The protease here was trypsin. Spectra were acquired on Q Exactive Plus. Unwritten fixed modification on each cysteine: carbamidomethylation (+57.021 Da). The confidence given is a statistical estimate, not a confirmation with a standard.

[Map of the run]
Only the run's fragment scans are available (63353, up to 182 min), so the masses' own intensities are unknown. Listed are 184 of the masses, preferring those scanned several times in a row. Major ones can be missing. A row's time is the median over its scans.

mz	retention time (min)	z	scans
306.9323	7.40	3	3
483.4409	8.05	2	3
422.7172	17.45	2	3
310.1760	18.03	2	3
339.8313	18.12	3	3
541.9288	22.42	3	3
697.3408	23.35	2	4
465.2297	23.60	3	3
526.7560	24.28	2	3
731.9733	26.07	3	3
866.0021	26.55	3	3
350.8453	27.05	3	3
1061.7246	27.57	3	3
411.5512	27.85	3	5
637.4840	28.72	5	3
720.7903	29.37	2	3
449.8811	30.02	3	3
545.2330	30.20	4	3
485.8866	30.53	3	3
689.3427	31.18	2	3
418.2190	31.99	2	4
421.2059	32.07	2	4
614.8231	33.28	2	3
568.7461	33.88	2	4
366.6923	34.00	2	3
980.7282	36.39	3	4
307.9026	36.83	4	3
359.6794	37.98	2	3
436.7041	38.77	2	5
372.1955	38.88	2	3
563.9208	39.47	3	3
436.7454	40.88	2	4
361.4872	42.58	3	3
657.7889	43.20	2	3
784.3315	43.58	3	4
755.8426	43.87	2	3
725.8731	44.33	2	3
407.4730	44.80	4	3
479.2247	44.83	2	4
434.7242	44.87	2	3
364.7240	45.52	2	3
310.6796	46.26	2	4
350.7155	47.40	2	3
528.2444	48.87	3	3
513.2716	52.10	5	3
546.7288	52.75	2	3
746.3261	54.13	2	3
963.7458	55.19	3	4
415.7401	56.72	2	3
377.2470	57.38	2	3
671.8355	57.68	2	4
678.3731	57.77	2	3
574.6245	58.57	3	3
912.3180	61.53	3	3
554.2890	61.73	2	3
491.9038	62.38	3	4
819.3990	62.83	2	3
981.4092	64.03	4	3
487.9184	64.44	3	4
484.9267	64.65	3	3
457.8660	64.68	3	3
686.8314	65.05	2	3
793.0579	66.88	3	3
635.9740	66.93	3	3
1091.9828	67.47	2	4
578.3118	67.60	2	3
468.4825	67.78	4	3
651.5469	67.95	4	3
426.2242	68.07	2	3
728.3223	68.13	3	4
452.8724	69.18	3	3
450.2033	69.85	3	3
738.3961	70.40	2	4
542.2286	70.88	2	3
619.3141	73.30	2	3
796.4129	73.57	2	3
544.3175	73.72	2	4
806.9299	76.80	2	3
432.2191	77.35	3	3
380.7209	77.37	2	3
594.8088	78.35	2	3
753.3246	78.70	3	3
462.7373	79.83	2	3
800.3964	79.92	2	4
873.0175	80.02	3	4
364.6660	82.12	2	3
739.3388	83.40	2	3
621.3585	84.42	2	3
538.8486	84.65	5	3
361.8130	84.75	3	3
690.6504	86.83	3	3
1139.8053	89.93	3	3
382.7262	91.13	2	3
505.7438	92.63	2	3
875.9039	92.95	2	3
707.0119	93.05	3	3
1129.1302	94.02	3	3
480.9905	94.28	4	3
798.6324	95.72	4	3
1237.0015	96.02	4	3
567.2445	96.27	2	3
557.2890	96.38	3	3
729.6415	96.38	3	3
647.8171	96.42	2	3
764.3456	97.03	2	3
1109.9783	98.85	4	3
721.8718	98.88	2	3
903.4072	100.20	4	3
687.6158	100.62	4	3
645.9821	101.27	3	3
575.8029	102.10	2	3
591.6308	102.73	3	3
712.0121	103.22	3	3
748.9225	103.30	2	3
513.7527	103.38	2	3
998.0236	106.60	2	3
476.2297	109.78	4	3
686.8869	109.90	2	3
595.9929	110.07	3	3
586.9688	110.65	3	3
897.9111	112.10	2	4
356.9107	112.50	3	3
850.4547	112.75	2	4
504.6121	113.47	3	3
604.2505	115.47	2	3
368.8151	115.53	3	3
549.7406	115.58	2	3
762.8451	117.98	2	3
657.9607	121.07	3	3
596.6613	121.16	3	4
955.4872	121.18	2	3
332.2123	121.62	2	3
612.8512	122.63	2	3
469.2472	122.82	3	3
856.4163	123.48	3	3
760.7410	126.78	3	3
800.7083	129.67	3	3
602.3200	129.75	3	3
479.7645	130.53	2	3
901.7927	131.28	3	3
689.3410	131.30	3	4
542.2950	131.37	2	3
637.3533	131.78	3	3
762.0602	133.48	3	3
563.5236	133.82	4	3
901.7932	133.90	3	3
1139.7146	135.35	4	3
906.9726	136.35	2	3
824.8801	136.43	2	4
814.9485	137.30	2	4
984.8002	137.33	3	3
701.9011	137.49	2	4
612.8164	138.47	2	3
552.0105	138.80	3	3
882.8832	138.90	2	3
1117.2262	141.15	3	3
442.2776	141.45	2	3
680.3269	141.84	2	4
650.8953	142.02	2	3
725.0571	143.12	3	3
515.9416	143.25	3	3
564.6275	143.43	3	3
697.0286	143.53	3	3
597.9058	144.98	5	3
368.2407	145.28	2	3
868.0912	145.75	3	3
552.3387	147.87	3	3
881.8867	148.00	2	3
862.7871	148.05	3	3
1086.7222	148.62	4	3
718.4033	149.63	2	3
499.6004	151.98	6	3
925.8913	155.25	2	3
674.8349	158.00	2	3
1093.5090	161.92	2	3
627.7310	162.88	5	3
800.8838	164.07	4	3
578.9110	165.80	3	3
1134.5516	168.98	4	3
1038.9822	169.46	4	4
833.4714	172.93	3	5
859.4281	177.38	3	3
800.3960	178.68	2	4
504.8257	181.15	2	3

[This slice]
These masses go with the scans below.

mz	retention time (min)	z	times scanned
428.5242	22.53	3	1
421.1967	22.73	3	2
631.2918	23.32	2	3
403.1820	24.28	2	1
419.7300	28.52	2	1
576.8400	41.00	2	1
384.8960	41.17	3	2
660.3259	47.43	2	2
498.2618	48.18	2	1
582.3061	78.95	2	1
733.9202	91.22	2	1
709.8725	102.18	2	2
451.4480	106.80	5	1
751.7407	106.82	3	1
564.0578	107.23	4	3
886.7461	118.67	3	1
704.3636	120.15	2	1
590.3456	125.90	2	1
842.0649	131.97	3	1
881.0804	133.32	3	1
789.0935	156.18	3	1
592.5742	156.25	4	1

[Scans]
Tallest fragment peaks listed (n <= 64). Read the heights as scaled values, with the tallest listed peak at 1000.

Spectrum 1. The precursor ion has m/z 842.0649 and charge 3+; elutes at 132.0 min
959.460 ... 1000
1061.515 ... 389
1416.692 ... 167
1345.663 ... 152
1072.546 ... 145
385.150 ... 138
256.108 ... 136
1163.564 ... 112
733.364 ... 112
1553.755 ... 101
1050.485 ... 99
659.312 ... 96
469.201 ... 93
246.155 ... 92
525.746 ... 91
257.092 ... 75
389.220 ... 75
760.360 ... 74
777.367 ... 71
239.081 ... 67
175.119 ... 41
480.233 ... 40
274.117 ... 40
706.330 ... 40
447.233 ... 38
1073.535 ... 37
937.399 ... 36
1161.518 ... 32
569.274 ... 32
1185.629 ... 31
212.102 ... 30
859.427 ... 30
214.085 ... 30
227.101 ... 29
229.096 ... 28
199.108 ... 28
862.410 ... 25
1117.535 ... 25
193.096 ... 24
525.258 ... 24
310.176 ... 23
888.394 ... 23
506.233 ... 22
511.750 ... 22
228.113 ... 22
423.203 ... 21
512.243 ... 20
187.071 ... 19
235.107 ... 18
Peak identities:
959.460,y8
1061.515,y18^2
1416.692,y12
1345.663,y11
1072.546,y9
385.150,b3-H2O
256.108,b2-H2O
733.364,y6
1553.755,y13
246.155,y2
175.119,y1
480.233,y8^2
274.117,b2
706.330,int(PPTCLH)
1161.518,b10-H2O
569.274,int(PPTCL)
1185.629,y10
227.101,int(EP)
199.108,int(PT)
862.410,y7
506.233,y4
Proposed peptide: WSEPPTCLHACIIPENIMEAR - 99%

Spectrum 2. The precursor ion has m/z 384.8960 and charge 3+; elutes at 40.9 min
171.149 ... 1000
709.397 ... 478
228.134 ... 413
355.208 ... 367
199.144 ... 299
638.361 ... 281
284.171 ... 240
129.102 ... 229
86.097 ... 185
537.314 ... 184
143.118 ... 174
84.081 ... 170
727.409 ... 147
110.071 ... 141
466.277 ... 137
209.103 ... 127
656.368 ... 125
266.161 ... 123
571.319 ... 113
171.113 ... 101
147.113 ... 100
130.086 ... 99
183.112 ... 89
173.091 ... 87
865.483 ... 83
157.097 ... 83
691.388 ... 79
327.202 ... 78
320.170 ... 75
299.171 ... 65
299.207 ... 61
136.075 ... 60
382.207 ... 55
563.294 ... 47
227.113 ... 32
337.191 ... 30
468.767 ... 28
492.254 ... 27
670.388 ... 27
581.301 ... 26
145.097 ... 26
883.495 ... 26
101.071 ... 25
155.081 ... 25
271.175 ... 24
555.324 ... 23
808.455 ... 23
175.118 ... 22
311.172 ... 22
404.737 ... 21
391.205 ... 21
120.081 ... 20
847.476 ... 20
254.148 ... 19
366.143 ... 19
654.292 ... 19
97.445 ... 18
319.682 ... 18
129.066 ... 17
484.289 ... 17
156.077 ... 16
Peak identities: no ion series assigned
Proposed peptide: unassigned

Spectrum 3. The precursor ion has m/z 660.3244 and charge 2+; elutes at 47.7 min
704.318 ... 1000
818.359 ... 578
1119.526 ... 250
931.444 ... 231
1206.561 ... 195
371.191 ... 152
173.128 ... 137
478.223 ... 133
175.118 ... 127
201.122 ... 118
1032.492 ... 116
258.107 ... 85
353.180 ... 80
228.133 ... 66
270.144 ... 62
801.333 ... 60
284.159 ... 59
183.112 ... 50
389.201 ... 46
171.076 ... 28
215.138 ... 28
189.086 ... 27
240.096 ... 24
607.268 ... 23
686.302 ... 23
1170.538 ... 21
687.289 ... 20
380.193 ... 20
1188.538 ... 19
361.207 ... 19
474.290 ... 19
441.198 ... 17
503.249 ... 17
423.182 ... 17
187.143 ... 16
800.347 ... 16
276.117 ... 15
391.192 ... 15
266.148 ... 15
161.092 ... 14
Peak identities:
704.318,y6
818.359,y7
1119.526,y10
931.444,y8
1206.561,y11
371.191,b4-H2O
173.128,a2
478.223,y4
175.118,y1
201.122,b2
1032.492,y9
258.107,int(SST-H2O)
228.133,int(LN)
270.144,b3-H2O
801.333,y7-NH3
183.112,b2-H2O
389.201,b4
171.076,int(ST-H2O)
215.138,int(TL)
189.086,int(ST)
607.268,y5
686.302,y6-H2O
687.289,y6-NH3
1188.538,y11-H2O
361.207,a4
187.143,int(TL-CO)
800.347,y7-H2O
276.117,int(SST)
391.192,y3
161.092,int(ST-CO)
Proposed peptide: ISSTLNPESTDR - 99%

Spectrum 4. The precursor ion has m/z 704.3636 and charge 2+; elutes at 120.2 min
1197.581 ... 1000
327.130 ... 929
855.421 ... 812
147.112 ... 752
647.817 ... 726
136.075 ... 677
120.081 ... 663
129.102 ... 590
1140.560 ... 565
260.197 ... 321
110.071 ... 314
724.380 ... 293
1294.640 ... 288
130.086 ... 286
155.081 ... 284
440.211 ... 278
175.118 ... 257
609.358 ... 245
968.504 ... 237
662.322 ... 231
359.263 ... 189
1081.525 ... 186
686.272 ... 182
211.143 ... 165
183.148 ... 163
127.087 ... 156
Peak identities:
1197.581,y11
327.130,int(PGGD)
855.421,y7
147.112,y1
647.817,y12^2
136.075,imm(Y)
129.102,y1-H2O
1140.560,y10
260.197,y2
724.380,y6
1294.640,y12
130.086,y1-NH3
155.081,int(PG)
440.211,b5
609.358,y5
968.504,y8
359.263,y3
211.143,b2
183.148,a2
127.087,int(PG-CO)
Proposed peptide: IPGGDIMDSYVLK - 99%

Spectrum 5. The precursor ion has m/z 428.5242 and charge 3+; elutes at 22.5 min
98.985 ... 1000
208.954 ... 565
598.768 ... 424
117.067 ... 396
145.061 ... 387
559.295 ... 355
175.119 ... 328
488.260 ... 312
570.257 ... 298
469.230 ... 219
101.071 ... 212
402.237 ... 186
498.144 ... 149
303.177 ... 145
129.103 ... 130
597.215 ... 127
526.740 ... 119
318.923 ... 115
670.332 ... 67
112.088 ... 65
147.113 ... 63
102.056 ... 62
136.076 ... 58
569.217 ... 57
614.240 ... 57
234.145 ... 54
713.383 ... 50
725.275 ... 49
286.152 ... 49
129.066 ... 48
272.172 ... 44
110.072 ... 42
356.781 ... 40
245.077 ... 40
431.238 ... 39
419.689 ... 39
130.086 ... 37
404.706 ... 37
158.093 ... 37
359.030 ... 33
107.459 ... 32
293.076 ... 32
Peak identities:
598.768,y11^2
117.067,a2
145.061,b2
559.295,y5
175.119,y1
488.260,y4
570.257,y10^2
469.230,y8^2
101.071,imm(Q)
498.144,b5
303.177,y2
597.215,b6
526.740,y9^2
670.332,y6-NH3
112.088,imm(R-NH3)
569.217,a6
725.275,b7
286.152,y2-NH3
129.066,int(AG)
431.238,y3
158.093,y1-NH3
Proposed peptide: SGSDEVQAGQQR plus a sodium ion in place of a proton (+21.982 Da), site not determined - 90%

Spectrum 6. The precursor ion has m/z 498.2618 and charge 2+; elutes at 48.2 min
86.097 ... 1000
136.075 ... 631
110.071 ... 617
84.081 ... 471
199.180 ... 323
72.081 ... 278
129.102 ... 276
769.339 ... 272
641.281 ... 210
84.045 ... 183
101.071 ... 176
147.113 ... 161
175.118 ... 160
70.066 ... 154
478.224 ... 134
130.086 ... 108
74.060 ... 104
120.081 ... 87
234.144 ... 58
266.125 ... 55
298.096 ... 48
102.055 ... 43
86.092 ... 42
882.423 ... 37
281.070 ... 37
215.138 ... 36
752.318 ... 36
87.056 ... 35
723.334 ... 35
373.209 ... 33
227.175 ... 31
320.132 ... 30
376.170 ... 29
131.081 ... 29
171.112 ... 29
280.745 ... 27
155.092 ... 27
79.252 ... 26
Peak identities:
86.097,imm(L/I)
136.075,imm(Y)
199.180,a2
769.339,y6
641.281,y5
84.045,imm(Q-NH3)
101.071,imm(Q)
175.118,y1
478.224,y4
74.060,imm(T)
882.423,y7
752.318,y6-NH3
227.175,b2
376.170,y6-H2O^2
Proposed peptide: LLQYSTDR - 99%

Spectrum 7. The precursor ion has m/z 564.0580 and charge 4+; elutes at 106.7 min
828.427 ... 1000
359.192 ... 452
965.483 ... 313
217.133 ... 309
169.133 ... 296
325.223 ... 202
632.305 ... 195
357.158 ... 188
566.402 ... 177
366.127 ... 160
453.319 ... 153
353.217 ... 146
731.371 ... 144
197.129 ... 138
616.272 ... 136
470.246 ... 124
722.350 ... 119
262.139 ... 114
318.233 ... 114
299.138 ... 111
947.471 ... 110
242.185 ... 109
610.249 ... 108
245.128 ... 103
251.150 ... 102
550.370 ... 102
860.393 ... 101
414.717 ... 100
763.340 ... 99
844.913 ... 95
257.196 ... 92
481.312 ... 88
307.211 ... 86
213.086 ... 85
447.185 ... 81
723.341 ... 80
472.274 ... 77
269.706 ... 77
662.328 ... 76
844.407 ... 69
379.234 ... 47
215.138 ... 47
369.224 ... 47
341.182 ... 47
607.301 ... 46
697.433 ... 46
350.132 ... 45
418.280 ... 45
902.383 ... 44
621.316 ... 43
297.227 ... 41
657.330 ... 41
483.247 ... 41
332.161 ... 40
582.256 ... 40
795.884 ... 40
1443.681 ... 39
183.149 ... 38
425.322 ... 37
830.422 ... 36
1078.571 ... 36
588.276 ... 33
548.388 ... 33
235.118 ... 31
Peak identities:
828.427,y7
359.192,y3
965.483,y8
217.133,int(PF-CO)
169.133,int(PV-CO)
325.223,int(KPV)
632.305,y5
357.158,int(PVC)
566.402,b5
366.127,int(SDY)
453.319,int(KKPV)
731.371,y6
197.129,int(PV)
722.350,y12^2
262.139,y2
947.471,y8-H2O
242.185,b2
610.249,int(PFSDY)
245.128,int(PF)
251.150,int(IH)
414.717,y7^2
844.913,y14^2 isotope
257.196,int(KK)
213.086,int(PD)
447.185,int(PFSD)
472.274,y4
844.407,y14^2
341.182,y3-H2O
350.132,int(FSD)
621.316,y10^2
483.247,y8^2
332.161,int(PFS)
795.884,y13^2
1443.681,y12
1078.571,y9
548.388,b5-H2O
235.118,int(HP)
Proposed peptide: LKKPVPFSDYIHPVCLPDK - 99%

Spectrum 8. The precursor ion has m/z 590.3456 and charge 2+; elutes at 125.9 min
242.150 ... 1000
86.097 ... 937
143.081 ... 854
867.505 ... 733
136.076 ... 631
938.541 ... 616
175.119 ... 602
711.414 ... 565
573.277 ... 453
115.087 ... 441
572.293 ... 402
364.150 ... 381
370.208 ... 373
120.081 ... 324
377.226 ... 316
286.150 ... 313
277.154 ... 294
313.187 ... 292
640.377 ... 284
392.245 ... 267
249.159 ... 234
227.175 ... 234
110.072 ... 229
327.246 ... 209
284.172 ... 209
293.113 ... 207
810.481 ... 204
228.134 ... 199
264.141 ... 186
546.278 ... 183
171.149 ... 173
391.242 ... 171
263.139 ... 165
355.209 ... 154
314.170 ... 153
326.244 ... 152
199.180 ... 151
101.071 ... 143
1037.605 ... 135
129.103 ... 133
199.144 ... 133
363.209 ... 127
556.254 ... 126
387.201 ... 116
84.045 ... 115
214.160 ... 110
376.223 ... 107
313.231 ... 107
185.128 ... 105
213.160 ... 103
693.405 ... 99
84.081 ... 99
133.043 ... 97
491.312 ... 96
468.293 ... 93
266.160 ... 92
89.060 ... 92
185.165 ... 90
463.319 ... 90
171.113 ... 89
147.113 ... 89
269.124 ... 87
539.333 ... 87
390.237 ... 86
Peak identities:
242.150,b2
86.097,imm(L/I)
143.081,b1
867.505,y9
938.541,y10
711.414,y7
115.087,a1
370.208,b4
313.187,b3
640.377,y6
110.072,imm(H)
284.172,y2
810.481,y8
228.134,int(VAG)
355.209,y3
1037.605,y11
129.103,y1-H2O
185.128,int(AL)
693.405,y7-H2O
84.081,imm(K-NH3)
468.293,y4
266.160,y2-H2O
171.113,int(VA)
147.113,y1
539.333,y5
Proposed peptide: (carb)-VVAGVATALAHK - 90%

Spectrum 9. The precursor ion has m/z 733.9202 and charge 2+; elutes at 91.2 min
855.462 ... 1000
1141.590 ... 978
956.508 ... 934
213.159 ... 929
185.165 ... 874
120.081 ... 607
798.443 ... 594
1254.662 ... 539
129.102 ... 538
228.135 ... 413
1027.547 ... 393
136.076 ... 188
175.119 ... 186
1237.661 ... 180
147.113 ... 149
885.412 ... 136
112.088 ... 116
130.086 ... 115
Peak identities:
855.462,y8
1141.590,y11
956.508,y9
213.159,b2
185.165,a2
798.443,y7
1254.662,y12
228.135,int(IN)
1027.547,y10
175.119,y1
112.088,imm(R-NH3)
Proposed peptide: VIINATGPQGDIIR - 99%

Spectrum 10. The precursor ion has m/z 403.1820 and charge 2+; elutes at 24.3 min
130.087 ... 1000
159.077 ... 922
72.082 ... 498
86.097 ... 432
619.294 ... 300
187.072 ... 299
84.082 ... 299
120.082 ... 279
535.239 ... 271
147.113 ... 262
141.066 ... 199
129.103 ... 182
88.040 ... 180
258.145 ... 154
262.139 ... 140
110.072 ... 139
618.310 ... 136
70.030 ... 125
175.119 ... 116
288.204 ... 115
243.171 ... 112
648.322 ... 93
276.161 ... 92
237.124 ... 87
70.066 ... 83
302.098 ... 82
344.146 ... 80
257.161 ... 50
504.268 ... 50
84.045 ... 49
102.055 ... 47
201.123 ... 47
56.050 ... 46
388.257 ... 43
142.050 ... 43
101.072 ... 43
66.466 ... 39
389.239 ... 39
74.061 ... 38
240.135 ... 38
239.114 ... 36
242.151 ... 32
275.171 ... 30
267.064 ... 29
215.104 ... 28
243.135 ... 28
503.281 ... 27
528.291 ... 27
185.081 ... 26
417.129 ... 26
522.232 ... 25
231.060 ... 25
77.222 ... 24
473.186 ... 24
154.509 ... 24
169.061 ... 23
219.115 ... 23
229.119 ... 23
Peak identities:
130.087,y1-NH3
159.077,a2
86.097,imm(L/I)
619.294,y5
187.072,b2
84.082,imm(K-NH3)
147.113,y1
129.103,y1-H2O
88.040,a1
258.145,y2-H2O
302.098,b3
344.146,int(DDL)
504.268,y4
84.045,imm(E-H2O)
102.055,imm(E)
201.123,int(DL-CO)
389.239,y3
243.135,int(LE)
417.129,b4
231.060,int(DD)
473.186,int(DDLE)
169.061,b2-H2O
229.119,int(DL)
Proposed peptide: DADDLEK - 98%

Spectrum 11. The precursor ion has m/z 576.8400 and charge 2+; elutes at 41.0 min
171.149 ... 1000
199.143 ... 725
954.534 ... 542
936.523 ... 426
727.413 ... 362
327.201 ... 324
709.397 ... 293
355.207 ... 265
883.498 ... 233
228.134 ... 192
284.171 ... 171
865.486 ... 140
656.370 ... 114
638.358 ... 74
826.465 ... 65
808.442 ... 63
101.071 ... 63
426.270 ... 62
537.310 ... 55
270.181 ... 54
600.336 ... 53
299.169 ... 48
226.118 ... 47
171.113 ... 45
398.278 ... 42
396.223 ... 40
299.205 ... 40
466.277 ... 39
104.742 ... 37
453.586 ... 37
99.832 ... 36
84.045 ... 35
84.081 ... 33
Peak identities: no ion series assigned
Proposed peptide: no peptide assigned

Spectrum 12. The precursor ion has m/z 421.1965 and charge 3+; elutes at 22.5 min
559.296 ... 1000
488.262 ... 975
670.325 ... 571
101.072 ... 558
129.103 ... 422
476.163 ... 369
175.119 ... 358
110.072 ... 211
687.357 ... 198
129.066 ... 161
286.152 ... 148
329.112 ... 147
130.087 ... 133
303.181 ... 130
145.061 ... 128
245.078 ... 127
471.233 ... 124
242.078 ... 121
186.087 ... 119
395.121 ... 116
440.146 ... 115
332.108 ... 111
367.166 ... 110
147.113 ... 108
Relative to scan 5, the neutral mass is about 21.98 Da lighter. Shared peaks include scan 5's b2, y1, y2, y4 and y5. Moved by the same mass: that scan's b5 to 476.163.
Peak identities:
559.296,y5
488.262,y4
670.325,y6-NH3
101.072,imm(Q)
476.163,b5
175.119,y1
687.357,y6
129.066,int(AG)
286.152,y2-NH3
329.112,b4-H2O
303.181,y2
145.061,b2
245.078,int(DE)
471.233,y4-NH3
186.087,int(GQ)
332.108,int(SDE)
Proposed peptide: SGSDEVQAGQQR - 99%

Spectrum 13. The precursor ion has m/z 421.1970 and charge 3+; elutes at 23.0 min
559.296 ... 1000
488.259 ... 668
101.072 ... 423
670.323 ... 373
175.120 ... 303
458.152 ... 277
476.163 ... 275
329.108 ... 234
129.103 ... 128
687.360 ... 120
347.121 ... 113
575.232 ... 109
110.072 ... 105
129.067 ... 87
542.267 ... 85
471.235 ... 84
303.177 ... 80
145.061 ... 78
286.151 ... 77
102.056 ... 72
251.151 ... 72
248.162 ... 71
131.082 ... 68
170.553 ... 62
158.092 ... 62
Same precursor as scan 12. Shared peaks include that scan's b2, b5, y1, y2, y4, y5 and y6.
Peak identities:
559.296,y5
488.259,y4
101.072,imm(Q)
670.323,y6-NH3
175.120,y1
458.152,b5-H2O
476.163,b5
329.108,b4-H2O
687.360,y6
347.121,b4
575.232,b6
129.067,int(AG)
542.267,y5-NH3
471.235,y4-NH3
303.177,y2
145.061,b2
286.151,y2-NH3
102.056,imm(E)
158.092,y1-NH3
Proposed peptide: SGSDEVQAGQQR - 99%

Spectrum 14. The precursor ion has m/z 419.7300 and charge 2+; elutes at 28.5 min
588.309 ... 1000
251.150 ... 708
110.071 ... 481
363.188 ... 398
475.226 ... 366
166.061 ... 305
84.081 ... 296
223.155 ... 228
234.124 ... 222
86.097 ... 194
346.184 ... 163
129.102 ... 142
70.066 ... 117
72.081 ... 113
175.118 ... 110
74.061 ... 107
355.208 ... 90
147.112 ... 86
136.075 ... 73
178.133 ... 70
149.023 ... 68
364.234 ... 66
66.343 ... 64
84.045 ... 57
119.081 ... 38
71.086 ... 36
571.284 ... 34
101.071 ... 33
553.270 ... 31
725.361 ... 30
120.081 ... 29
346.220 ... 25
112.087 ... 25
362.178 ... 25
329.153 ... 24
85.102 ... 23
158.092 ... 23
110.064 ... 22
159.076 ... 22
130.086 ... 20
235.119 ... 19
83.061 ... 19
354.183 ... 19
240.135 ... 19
Peak identities:
588.309,y5
251.150,b2
110.071,imm(H)
363.188,y6^2
475.226,y4
223.155,a2
86.097,imm(L/I)
346.184,y3
175.118,y1
364.234,b3
84.045,imm(E-H2O)
571.284,y5-NH3
725.361,y6
346.220,b3-H2O
112.087,imm(R-NH3)
329.153,y3-NH3
158.092,y1-NH3
354.183,y6-H2O^2
Proposed peptide: LHLEGNR - 98%

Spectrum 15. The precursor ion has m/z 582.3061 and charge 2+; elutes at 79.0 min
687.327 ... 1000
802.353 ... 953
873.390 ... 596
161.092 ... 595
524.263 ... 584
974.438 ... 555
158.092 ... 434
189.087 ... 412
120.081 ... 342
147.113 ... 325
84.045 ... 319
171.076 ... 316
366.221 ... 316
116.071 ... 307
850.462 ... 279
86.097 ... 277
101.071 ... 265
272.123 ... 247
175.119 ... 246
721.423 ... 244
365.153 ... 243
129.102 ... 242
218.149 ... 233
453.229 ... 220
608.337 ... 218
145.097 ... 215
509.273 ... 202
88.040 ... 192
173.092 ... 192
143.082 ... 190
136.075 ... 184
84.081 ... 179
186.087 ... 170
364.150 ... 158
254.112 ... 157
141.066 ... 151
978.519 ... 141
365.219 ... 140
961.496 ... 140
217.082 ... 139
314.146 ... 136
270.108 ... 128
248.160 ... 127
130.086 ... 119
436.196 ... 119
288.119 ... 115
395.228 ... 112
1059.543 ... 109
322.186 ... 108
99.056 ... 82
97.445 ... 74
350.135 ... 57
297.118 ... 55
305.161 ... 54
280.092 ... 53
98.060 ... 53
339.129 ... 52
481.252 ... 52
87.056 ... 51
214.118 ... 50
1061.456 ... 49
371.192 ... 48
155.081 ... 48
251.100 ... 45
Peak identities:
158.092,a2
120.081,imm(F)
147.113,y1
84.045,imm(E-H2O)
850.462,y7
86.097,imm(L/I)
101.071,imm(Q)
721.423,y6
129.102,y1-H2O
608.337,y5
509.273,y4
84.081,imm(K-NH3)
186.087,b2
978.519,y8
961.496,y8-NH3
314.146,b3
248.160,y2
130.086,y1-NH3
395.228,y3
297.118,b3-NH3
481.252,y8-NH3^2
87.056,a1
371.192,int(QEL)
Proposed peptide: NAQELVNFTK - 99%
Likely also present: TSTADYAMFR (2+, m/z 581.76): y1 175.119, b2 189.087, y2 322.186, y3 453.229, y4 524.263, y5 687.327, y6 802.353, y7 873.390, y8 974.438

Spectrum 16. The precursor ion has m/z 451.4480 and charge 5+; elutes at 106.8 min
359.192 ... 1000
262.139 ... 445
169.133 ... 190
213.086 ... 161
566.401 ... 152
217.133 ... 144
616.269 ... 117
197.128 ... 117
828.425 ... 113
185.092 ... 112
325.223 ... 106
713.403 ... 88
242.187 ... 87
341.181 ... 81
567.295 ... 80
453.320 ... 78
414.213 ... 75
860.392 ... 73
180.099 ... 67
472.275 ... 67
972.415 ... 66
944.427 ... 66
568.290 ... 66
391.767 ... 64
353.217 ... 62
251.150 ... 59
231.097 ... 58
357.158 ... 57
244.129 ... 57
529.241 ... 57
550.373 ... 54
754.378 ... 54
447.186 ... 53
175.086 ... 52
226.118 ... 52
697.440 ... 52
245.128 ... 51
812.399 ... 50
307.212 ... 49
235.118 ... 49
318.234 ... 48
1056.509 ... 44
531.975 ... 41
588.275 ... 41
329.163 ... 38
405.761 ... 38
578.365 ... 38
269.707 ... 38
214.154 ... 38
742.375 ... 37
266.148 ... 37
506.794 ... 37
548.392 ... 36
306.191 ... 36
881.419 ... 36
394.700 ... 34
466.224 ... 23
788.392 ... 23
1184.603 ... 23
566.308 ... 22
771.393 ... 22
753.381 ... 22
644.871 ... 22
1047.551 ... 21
Same neutral mass as scan 7, at another charge and at about the same time. Recurring here: scan 7's b2, b5, y2, y3, y4 and y7.
Peak identities:
359.192,y3
262.139,y2
169.133,int(PV-CO)
213.086,int(PD)
566.401,b5
217.133,int(PF-CO)
197.128,int(PV)
828.425,y7
185.092,int(PD-CO)
325.223,int(KPV)
713.403,b12^2
242.187,b2
341.181,y3-H2O
567.295,int(PVCLP)
453.320,int(KKPV)
414.213,int(YIH)
180.099,y3^2
472.275,y4
251.150,int(IH)
357.158,int(PVC)
244.129,y2-H2O
529.241,int(DYIH)
447.186,int(PFSD)
245.128,int(PF)
235.118,int(HP)
405.761,b7^2
506.794,b9^2
548.392,b5-H2O
644.871,b11^2
Proposed peptide: LKKPVPFSDYIHPVCLPDK - 99%

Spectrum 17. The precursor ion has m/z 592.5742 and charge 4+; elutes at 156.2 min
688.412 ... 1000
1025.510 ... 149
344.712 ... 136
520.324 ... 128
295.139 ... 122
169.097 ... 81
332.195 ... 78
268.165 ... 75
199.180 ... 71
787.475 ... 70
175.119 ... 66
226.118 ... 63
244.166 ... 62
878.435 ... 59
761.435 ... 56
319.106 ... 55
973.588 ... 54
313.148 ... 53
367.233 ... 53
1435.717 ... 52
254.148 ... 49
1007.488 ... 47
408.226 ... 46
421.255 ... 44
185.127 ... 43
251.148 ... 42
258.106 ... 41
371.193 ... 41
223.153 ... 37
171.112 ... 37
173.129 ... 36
Peak identities:
688.412,y6
1025.510,b8
344.712,y6^2
520.324,y4
295.139,int(PTN-H2O)
169.097,int(PA)
268.165,int(VPA)
787.475,y7
175.119,y1
878.435,b7
313.148,int(PTN)
367.233,int(VPAV)
1007.488,b8-H2O
421.255,y3
251.148,int(HL)
223.153,int(HL-CO)
171.112,int(AV)
Proposed peptide: ITYYHLSFPTNIQVPAVVFR picked at isotope +2 - 90%

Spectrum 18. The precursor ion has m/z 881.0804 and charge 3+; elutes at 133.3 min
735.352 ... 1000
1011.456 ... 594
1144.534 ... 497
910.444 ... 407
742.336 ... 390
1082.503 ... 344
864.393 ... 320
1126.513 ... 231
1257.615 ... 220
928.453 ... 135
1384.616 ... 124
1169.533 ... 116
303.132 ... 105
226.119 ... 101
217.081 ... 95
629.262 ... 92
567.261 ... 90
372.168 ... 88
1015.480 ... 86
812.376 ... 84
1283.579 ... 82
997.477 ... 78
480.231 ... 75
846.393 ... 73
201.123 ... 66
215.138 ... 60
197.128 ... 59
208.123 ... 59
Peak identities:
735.352,y7
1011.456,y9
1144.534,b10
910.444,b8-H2O
1082.503,y10
864.393,y8
1126.513,b10-H2O
1257.615,b11
928.453,b8
1384.616,y13
1169.533,y11
303.132,int(TNS)
217.081,int(SE)
629.262,b5
567.261,y5
372.168,b3
1015.480,b9
1283.579,y12
997.477,b9-H2O
480.231,y4
846.393,y8-H2O
201.123,y2-NH3
215.138,int(IT)
197.128,int(IT-H2O)
Proposed peptide: AYHEQLSVSEITNSAFEPASMMAK - 99%

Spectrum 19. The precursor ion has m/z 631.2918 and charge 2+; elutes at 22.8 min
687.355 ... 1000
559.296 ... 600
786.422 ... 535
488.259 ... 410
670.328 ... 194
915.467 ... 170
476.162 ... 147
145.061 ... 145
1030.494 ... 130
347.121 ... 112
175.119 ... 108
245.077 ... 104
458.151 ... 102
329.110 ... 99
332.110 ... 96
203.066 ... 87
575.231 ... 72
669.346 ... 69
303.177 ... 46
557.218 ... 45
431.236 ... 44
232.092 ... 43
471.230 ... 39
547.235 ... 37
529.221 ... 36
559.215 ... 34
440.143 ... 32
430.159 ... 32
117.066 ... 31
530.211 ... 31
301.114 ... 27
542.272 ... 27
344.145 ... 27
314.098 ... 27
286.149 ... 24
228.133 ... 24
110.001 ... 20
The same neutral mass as scan 13, in a different charge state and at about the same time. Recurring here: that scan's b4, b5, b6, y1, y2, y4, y5 and y6.
Peak identities:
687.355,y6
559.296,y5
786.422,y7
488.259,y4
670.328,y6-NH3
915.467,y8
476.162,b5
145.061,b2
1030.494,y9
347.121,b4
175.119,y1
245.077,int(DE)
458.151,b5-H2O
329.110,b4-H2O
332.110,int(SDE)
203.066,int(SD)
575.231,b6
303.177,y2
557.218,b6-H2O
431.236,y3
232.092,b3
471.230,y4-NH3
547.235,a6
117.066,a2
542.272,y5-NH3
344.145,int(DEV)
314.098,int(SDE-H2O)
286.149,y2-NH3
228.133,int(VQ)
Proposed peptide: SGSDEVQAGQQR - 99%

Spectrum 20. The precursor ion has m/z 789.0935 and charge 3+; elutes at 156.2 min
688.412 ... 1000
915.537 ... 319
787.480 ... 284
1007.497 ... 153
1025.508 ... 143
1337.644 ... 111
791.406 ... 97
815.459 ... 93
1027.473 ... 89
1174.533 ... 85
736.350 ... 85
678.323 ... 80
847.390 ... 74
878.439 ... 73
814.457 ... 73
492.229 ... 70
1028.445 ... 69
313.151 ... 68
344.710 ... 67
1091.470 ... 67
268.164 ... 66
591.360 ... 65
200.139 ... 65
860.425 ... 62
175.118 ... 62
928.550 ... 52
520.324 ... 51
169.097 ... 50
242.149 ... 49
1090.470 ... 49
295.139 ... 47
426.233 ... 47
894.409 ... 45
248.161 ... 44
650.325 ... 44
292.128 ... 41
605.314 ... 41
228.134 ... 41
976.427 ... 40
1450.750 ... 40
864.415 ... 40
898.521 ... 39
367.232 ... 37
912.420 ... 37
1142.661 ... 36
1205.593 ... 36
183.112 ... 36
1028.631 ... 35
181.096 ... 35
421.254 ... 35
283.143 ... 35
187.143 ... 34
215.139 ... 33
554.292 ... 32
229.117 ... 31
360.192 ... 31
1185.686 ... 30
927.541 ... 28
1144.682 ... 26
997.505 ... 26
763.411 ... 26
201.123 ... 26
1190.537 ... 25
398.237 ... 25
Peak identities:
688.412,y6
915.537,y8
787.480,y7
1007.497,b8-H2O
1025.508,b8
1337.644,b11
791.406,b6
678.323,b5
878.439,b7
313.151,int(PTN)
344.710,y6^2
268.164,int(VPA)
591.360,y5
200.139,int(NI-CO)
860.425,b7-H2O
175.118,y1
520.324,y4
169.097,int(PA)
242.149,int(IQ)
295.139,int(PTN-H2O)
426.233,int(PTNI)
650.325,a5
228.134,int(NI)
367.232,int(VPAV)
1142.661,y10
1205.593,b10-H2O
183.112,int(LS-H2O)
1028.631,y9
421.254,y3
187.143,a2
215.139,b2
554.292,int(PTNIQ)
360.192,b3-H2O
997.505,a8
763.411,a6
201.123,int(LS)
Proposed peptide: ITYYHLSFPTNIQVPAVVFR - 99%
Likely also present: VKDM(ox)EDLENVFYQMIDETK (3+, m/z 788.36): y2 248.161, y4 492.229, y5 605.314, y6 736.350, b7 847.390, y7 864.415, b8 976.427, y8 1027.473, b9 1090.470

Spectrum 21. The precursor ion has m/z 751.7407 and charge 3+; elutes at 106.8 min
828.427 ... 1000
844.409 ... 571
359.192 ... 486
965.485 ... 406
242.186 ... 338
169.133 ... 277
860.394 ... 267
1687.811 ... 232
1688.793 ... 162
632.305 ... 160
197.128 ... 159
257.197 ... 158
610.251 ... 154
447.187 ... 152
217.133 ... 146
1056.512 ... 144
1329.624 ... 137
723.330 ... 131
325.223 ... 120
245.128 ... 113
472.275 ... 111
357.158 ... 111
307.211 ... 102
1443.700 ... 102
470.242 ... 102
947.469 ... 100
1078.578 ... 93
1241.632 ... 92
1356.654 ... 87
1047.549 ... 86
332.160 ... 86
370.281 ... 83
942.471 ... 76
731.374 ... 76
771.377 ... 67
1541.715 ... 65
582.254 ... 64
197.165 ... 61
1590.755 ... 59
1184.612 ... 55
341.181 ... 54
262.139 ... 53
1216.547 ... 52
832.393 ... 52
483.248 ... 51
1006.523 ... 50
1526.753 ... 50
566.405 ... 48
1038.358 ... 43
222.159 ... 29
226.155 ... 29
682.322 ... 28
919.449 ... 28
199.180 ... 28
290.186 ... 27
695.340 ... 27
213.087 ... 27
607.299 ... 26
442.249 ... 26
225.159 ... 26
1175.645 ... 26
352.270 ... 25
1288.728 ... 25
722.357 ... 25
Same neutral mass as scan 7, in a different charge state and at about the same time. Recurring here: that scan's y5, y6, y7, y8, y8^2, y9, y12 and y14^2.
Peak identities:
828.427,y7
844.409,y14^2
359.192,y3
965.485,y8
242.186,b2
169.133,int(PV-CO)
1687.811,y14
632.305,y5
197.128,int(PV)
257.197,int(KK)
610.251,int(PFSDY)
447.187,int(PFSD)
217.133,int(PF-CO)
723.330,int(PFSDYI)
325.223,int(KPV)
245.128,int(PF)
472.275,y4
357.158,int(PVC)
1443.700,y12
470.242,int(PVCL)
947.469,y8-H2O
1078.578,y9
1241.632,y10
1356.654,y11
332.160,int(PFS)
370.281,b3
942.471,y16^2
731.374,y6
1590.755,y13
341.181,y3-H2O
262.139,y2
483.248,y8^2
1006.523,y17^2
566.405,b5
226.155,int(KP)
682.322,int(PVCLPD)
213.087,int(PD)
225.159,b2-NH3
1175.645,b10
352.270,b3-H2O
1288.728,b11
Proposed peptide: LKKPVPFSDYIHPVCLPDK - 99%

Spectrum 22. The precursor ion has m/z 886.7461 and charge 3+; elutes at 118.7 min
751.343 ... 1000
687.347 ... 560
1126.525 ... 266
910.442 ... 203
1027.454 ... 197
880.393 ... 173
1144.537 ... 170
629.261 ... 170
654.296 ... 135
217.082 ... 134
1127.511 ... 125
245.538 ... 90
Peak identities:
751.343,y7
687.347,y7-CH4SO
1126.525,b10-H2O
910.442,b8-H2O
1027.454,y9
880.393,y8
1144.537,b10
629.261,b5
654.296,y6
217.082,int(SE)
1127.511,b10-NH3
Proposed peptide: AYHEQLSVSEITNSAFEPASM(ox)MAK picked at isotope +1 - 45% or AYHEQLSVSEITNSAFEPASMM(ox)AK picked at isotope +1 - 45%

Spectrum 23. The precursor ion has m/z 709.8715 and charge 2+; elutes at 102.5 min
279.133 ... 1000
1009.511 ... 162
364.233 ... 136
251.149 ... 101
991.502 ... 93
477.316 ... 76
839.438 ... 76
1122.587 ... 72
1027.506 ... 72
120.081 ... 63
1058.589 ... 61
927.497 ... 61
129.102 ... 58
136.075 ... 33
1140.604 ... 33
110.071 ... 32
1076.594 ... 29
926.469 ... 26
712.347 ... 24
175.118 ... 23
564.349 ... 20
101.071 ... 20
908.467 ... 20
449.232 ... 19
Peak identities:
279.133,y2
1009.511,b9-H2O
364.233,b3
251.149,b2
991.502,y9-CH4SO
477.316,b4
839.438,b7
1122.587,b10-H2O
136.075,imm(Y)
1140.604,b10
110.071,imm(H)
926.469,b8
564.349,b5
101.071,imm(Q)
908.467,b8-H2O
Proposed peptide: IHLISM(ox)QSTIPY - 99%

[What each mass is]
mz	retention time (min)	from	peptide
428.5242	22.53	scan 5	SGSDEVQAGQQR plus a sodium ion in place of a proton (+21.982 Da), site not determined
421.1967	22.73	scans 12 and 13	SGSDEVQAGQQR
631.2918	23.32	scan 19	SGSDEVQAGQQR
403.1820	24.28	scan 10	DADDLEK
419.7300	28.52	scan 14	LHLEGNR
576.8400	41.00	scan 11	unlabelled
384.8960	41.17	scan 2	unlabelled
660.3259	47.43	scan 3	ISSTLNPESTDR
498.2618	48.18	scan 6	LLQYSTDR
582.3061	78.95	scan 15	NAQELVNFTK
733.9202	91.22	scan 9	VIINATGPQGDIIR
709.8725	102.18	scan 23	IHLISM(ox)QSTIPY
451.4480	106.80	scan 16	LKKPVPFSDYIHPVCLPDK
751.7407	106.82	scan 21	LKKPVPFSDYIHPVCLPDK
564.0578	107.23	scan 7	LKKPVPFSDYIHPVCLPDK
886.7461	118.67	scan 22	AYHEQLSVSEITNSAFEPASM(ox)MAK picked at isotope +1 (site uncertain)
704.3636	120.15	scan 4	IPGGDIMDSYVLK
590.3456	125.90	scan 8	(carb)-VVAGVATALAHK
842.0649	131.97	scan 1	WSEPPTCLHACIIPENIMEAR
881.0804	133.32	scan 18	AYHEQLSVSEITNSAFEPASMMAK
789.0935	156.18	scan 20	ITYYHLSFPTNIQVPAVVFR
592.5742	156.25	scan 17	ITYYHLSFPTNIQVPAVVFR picked at isotope +2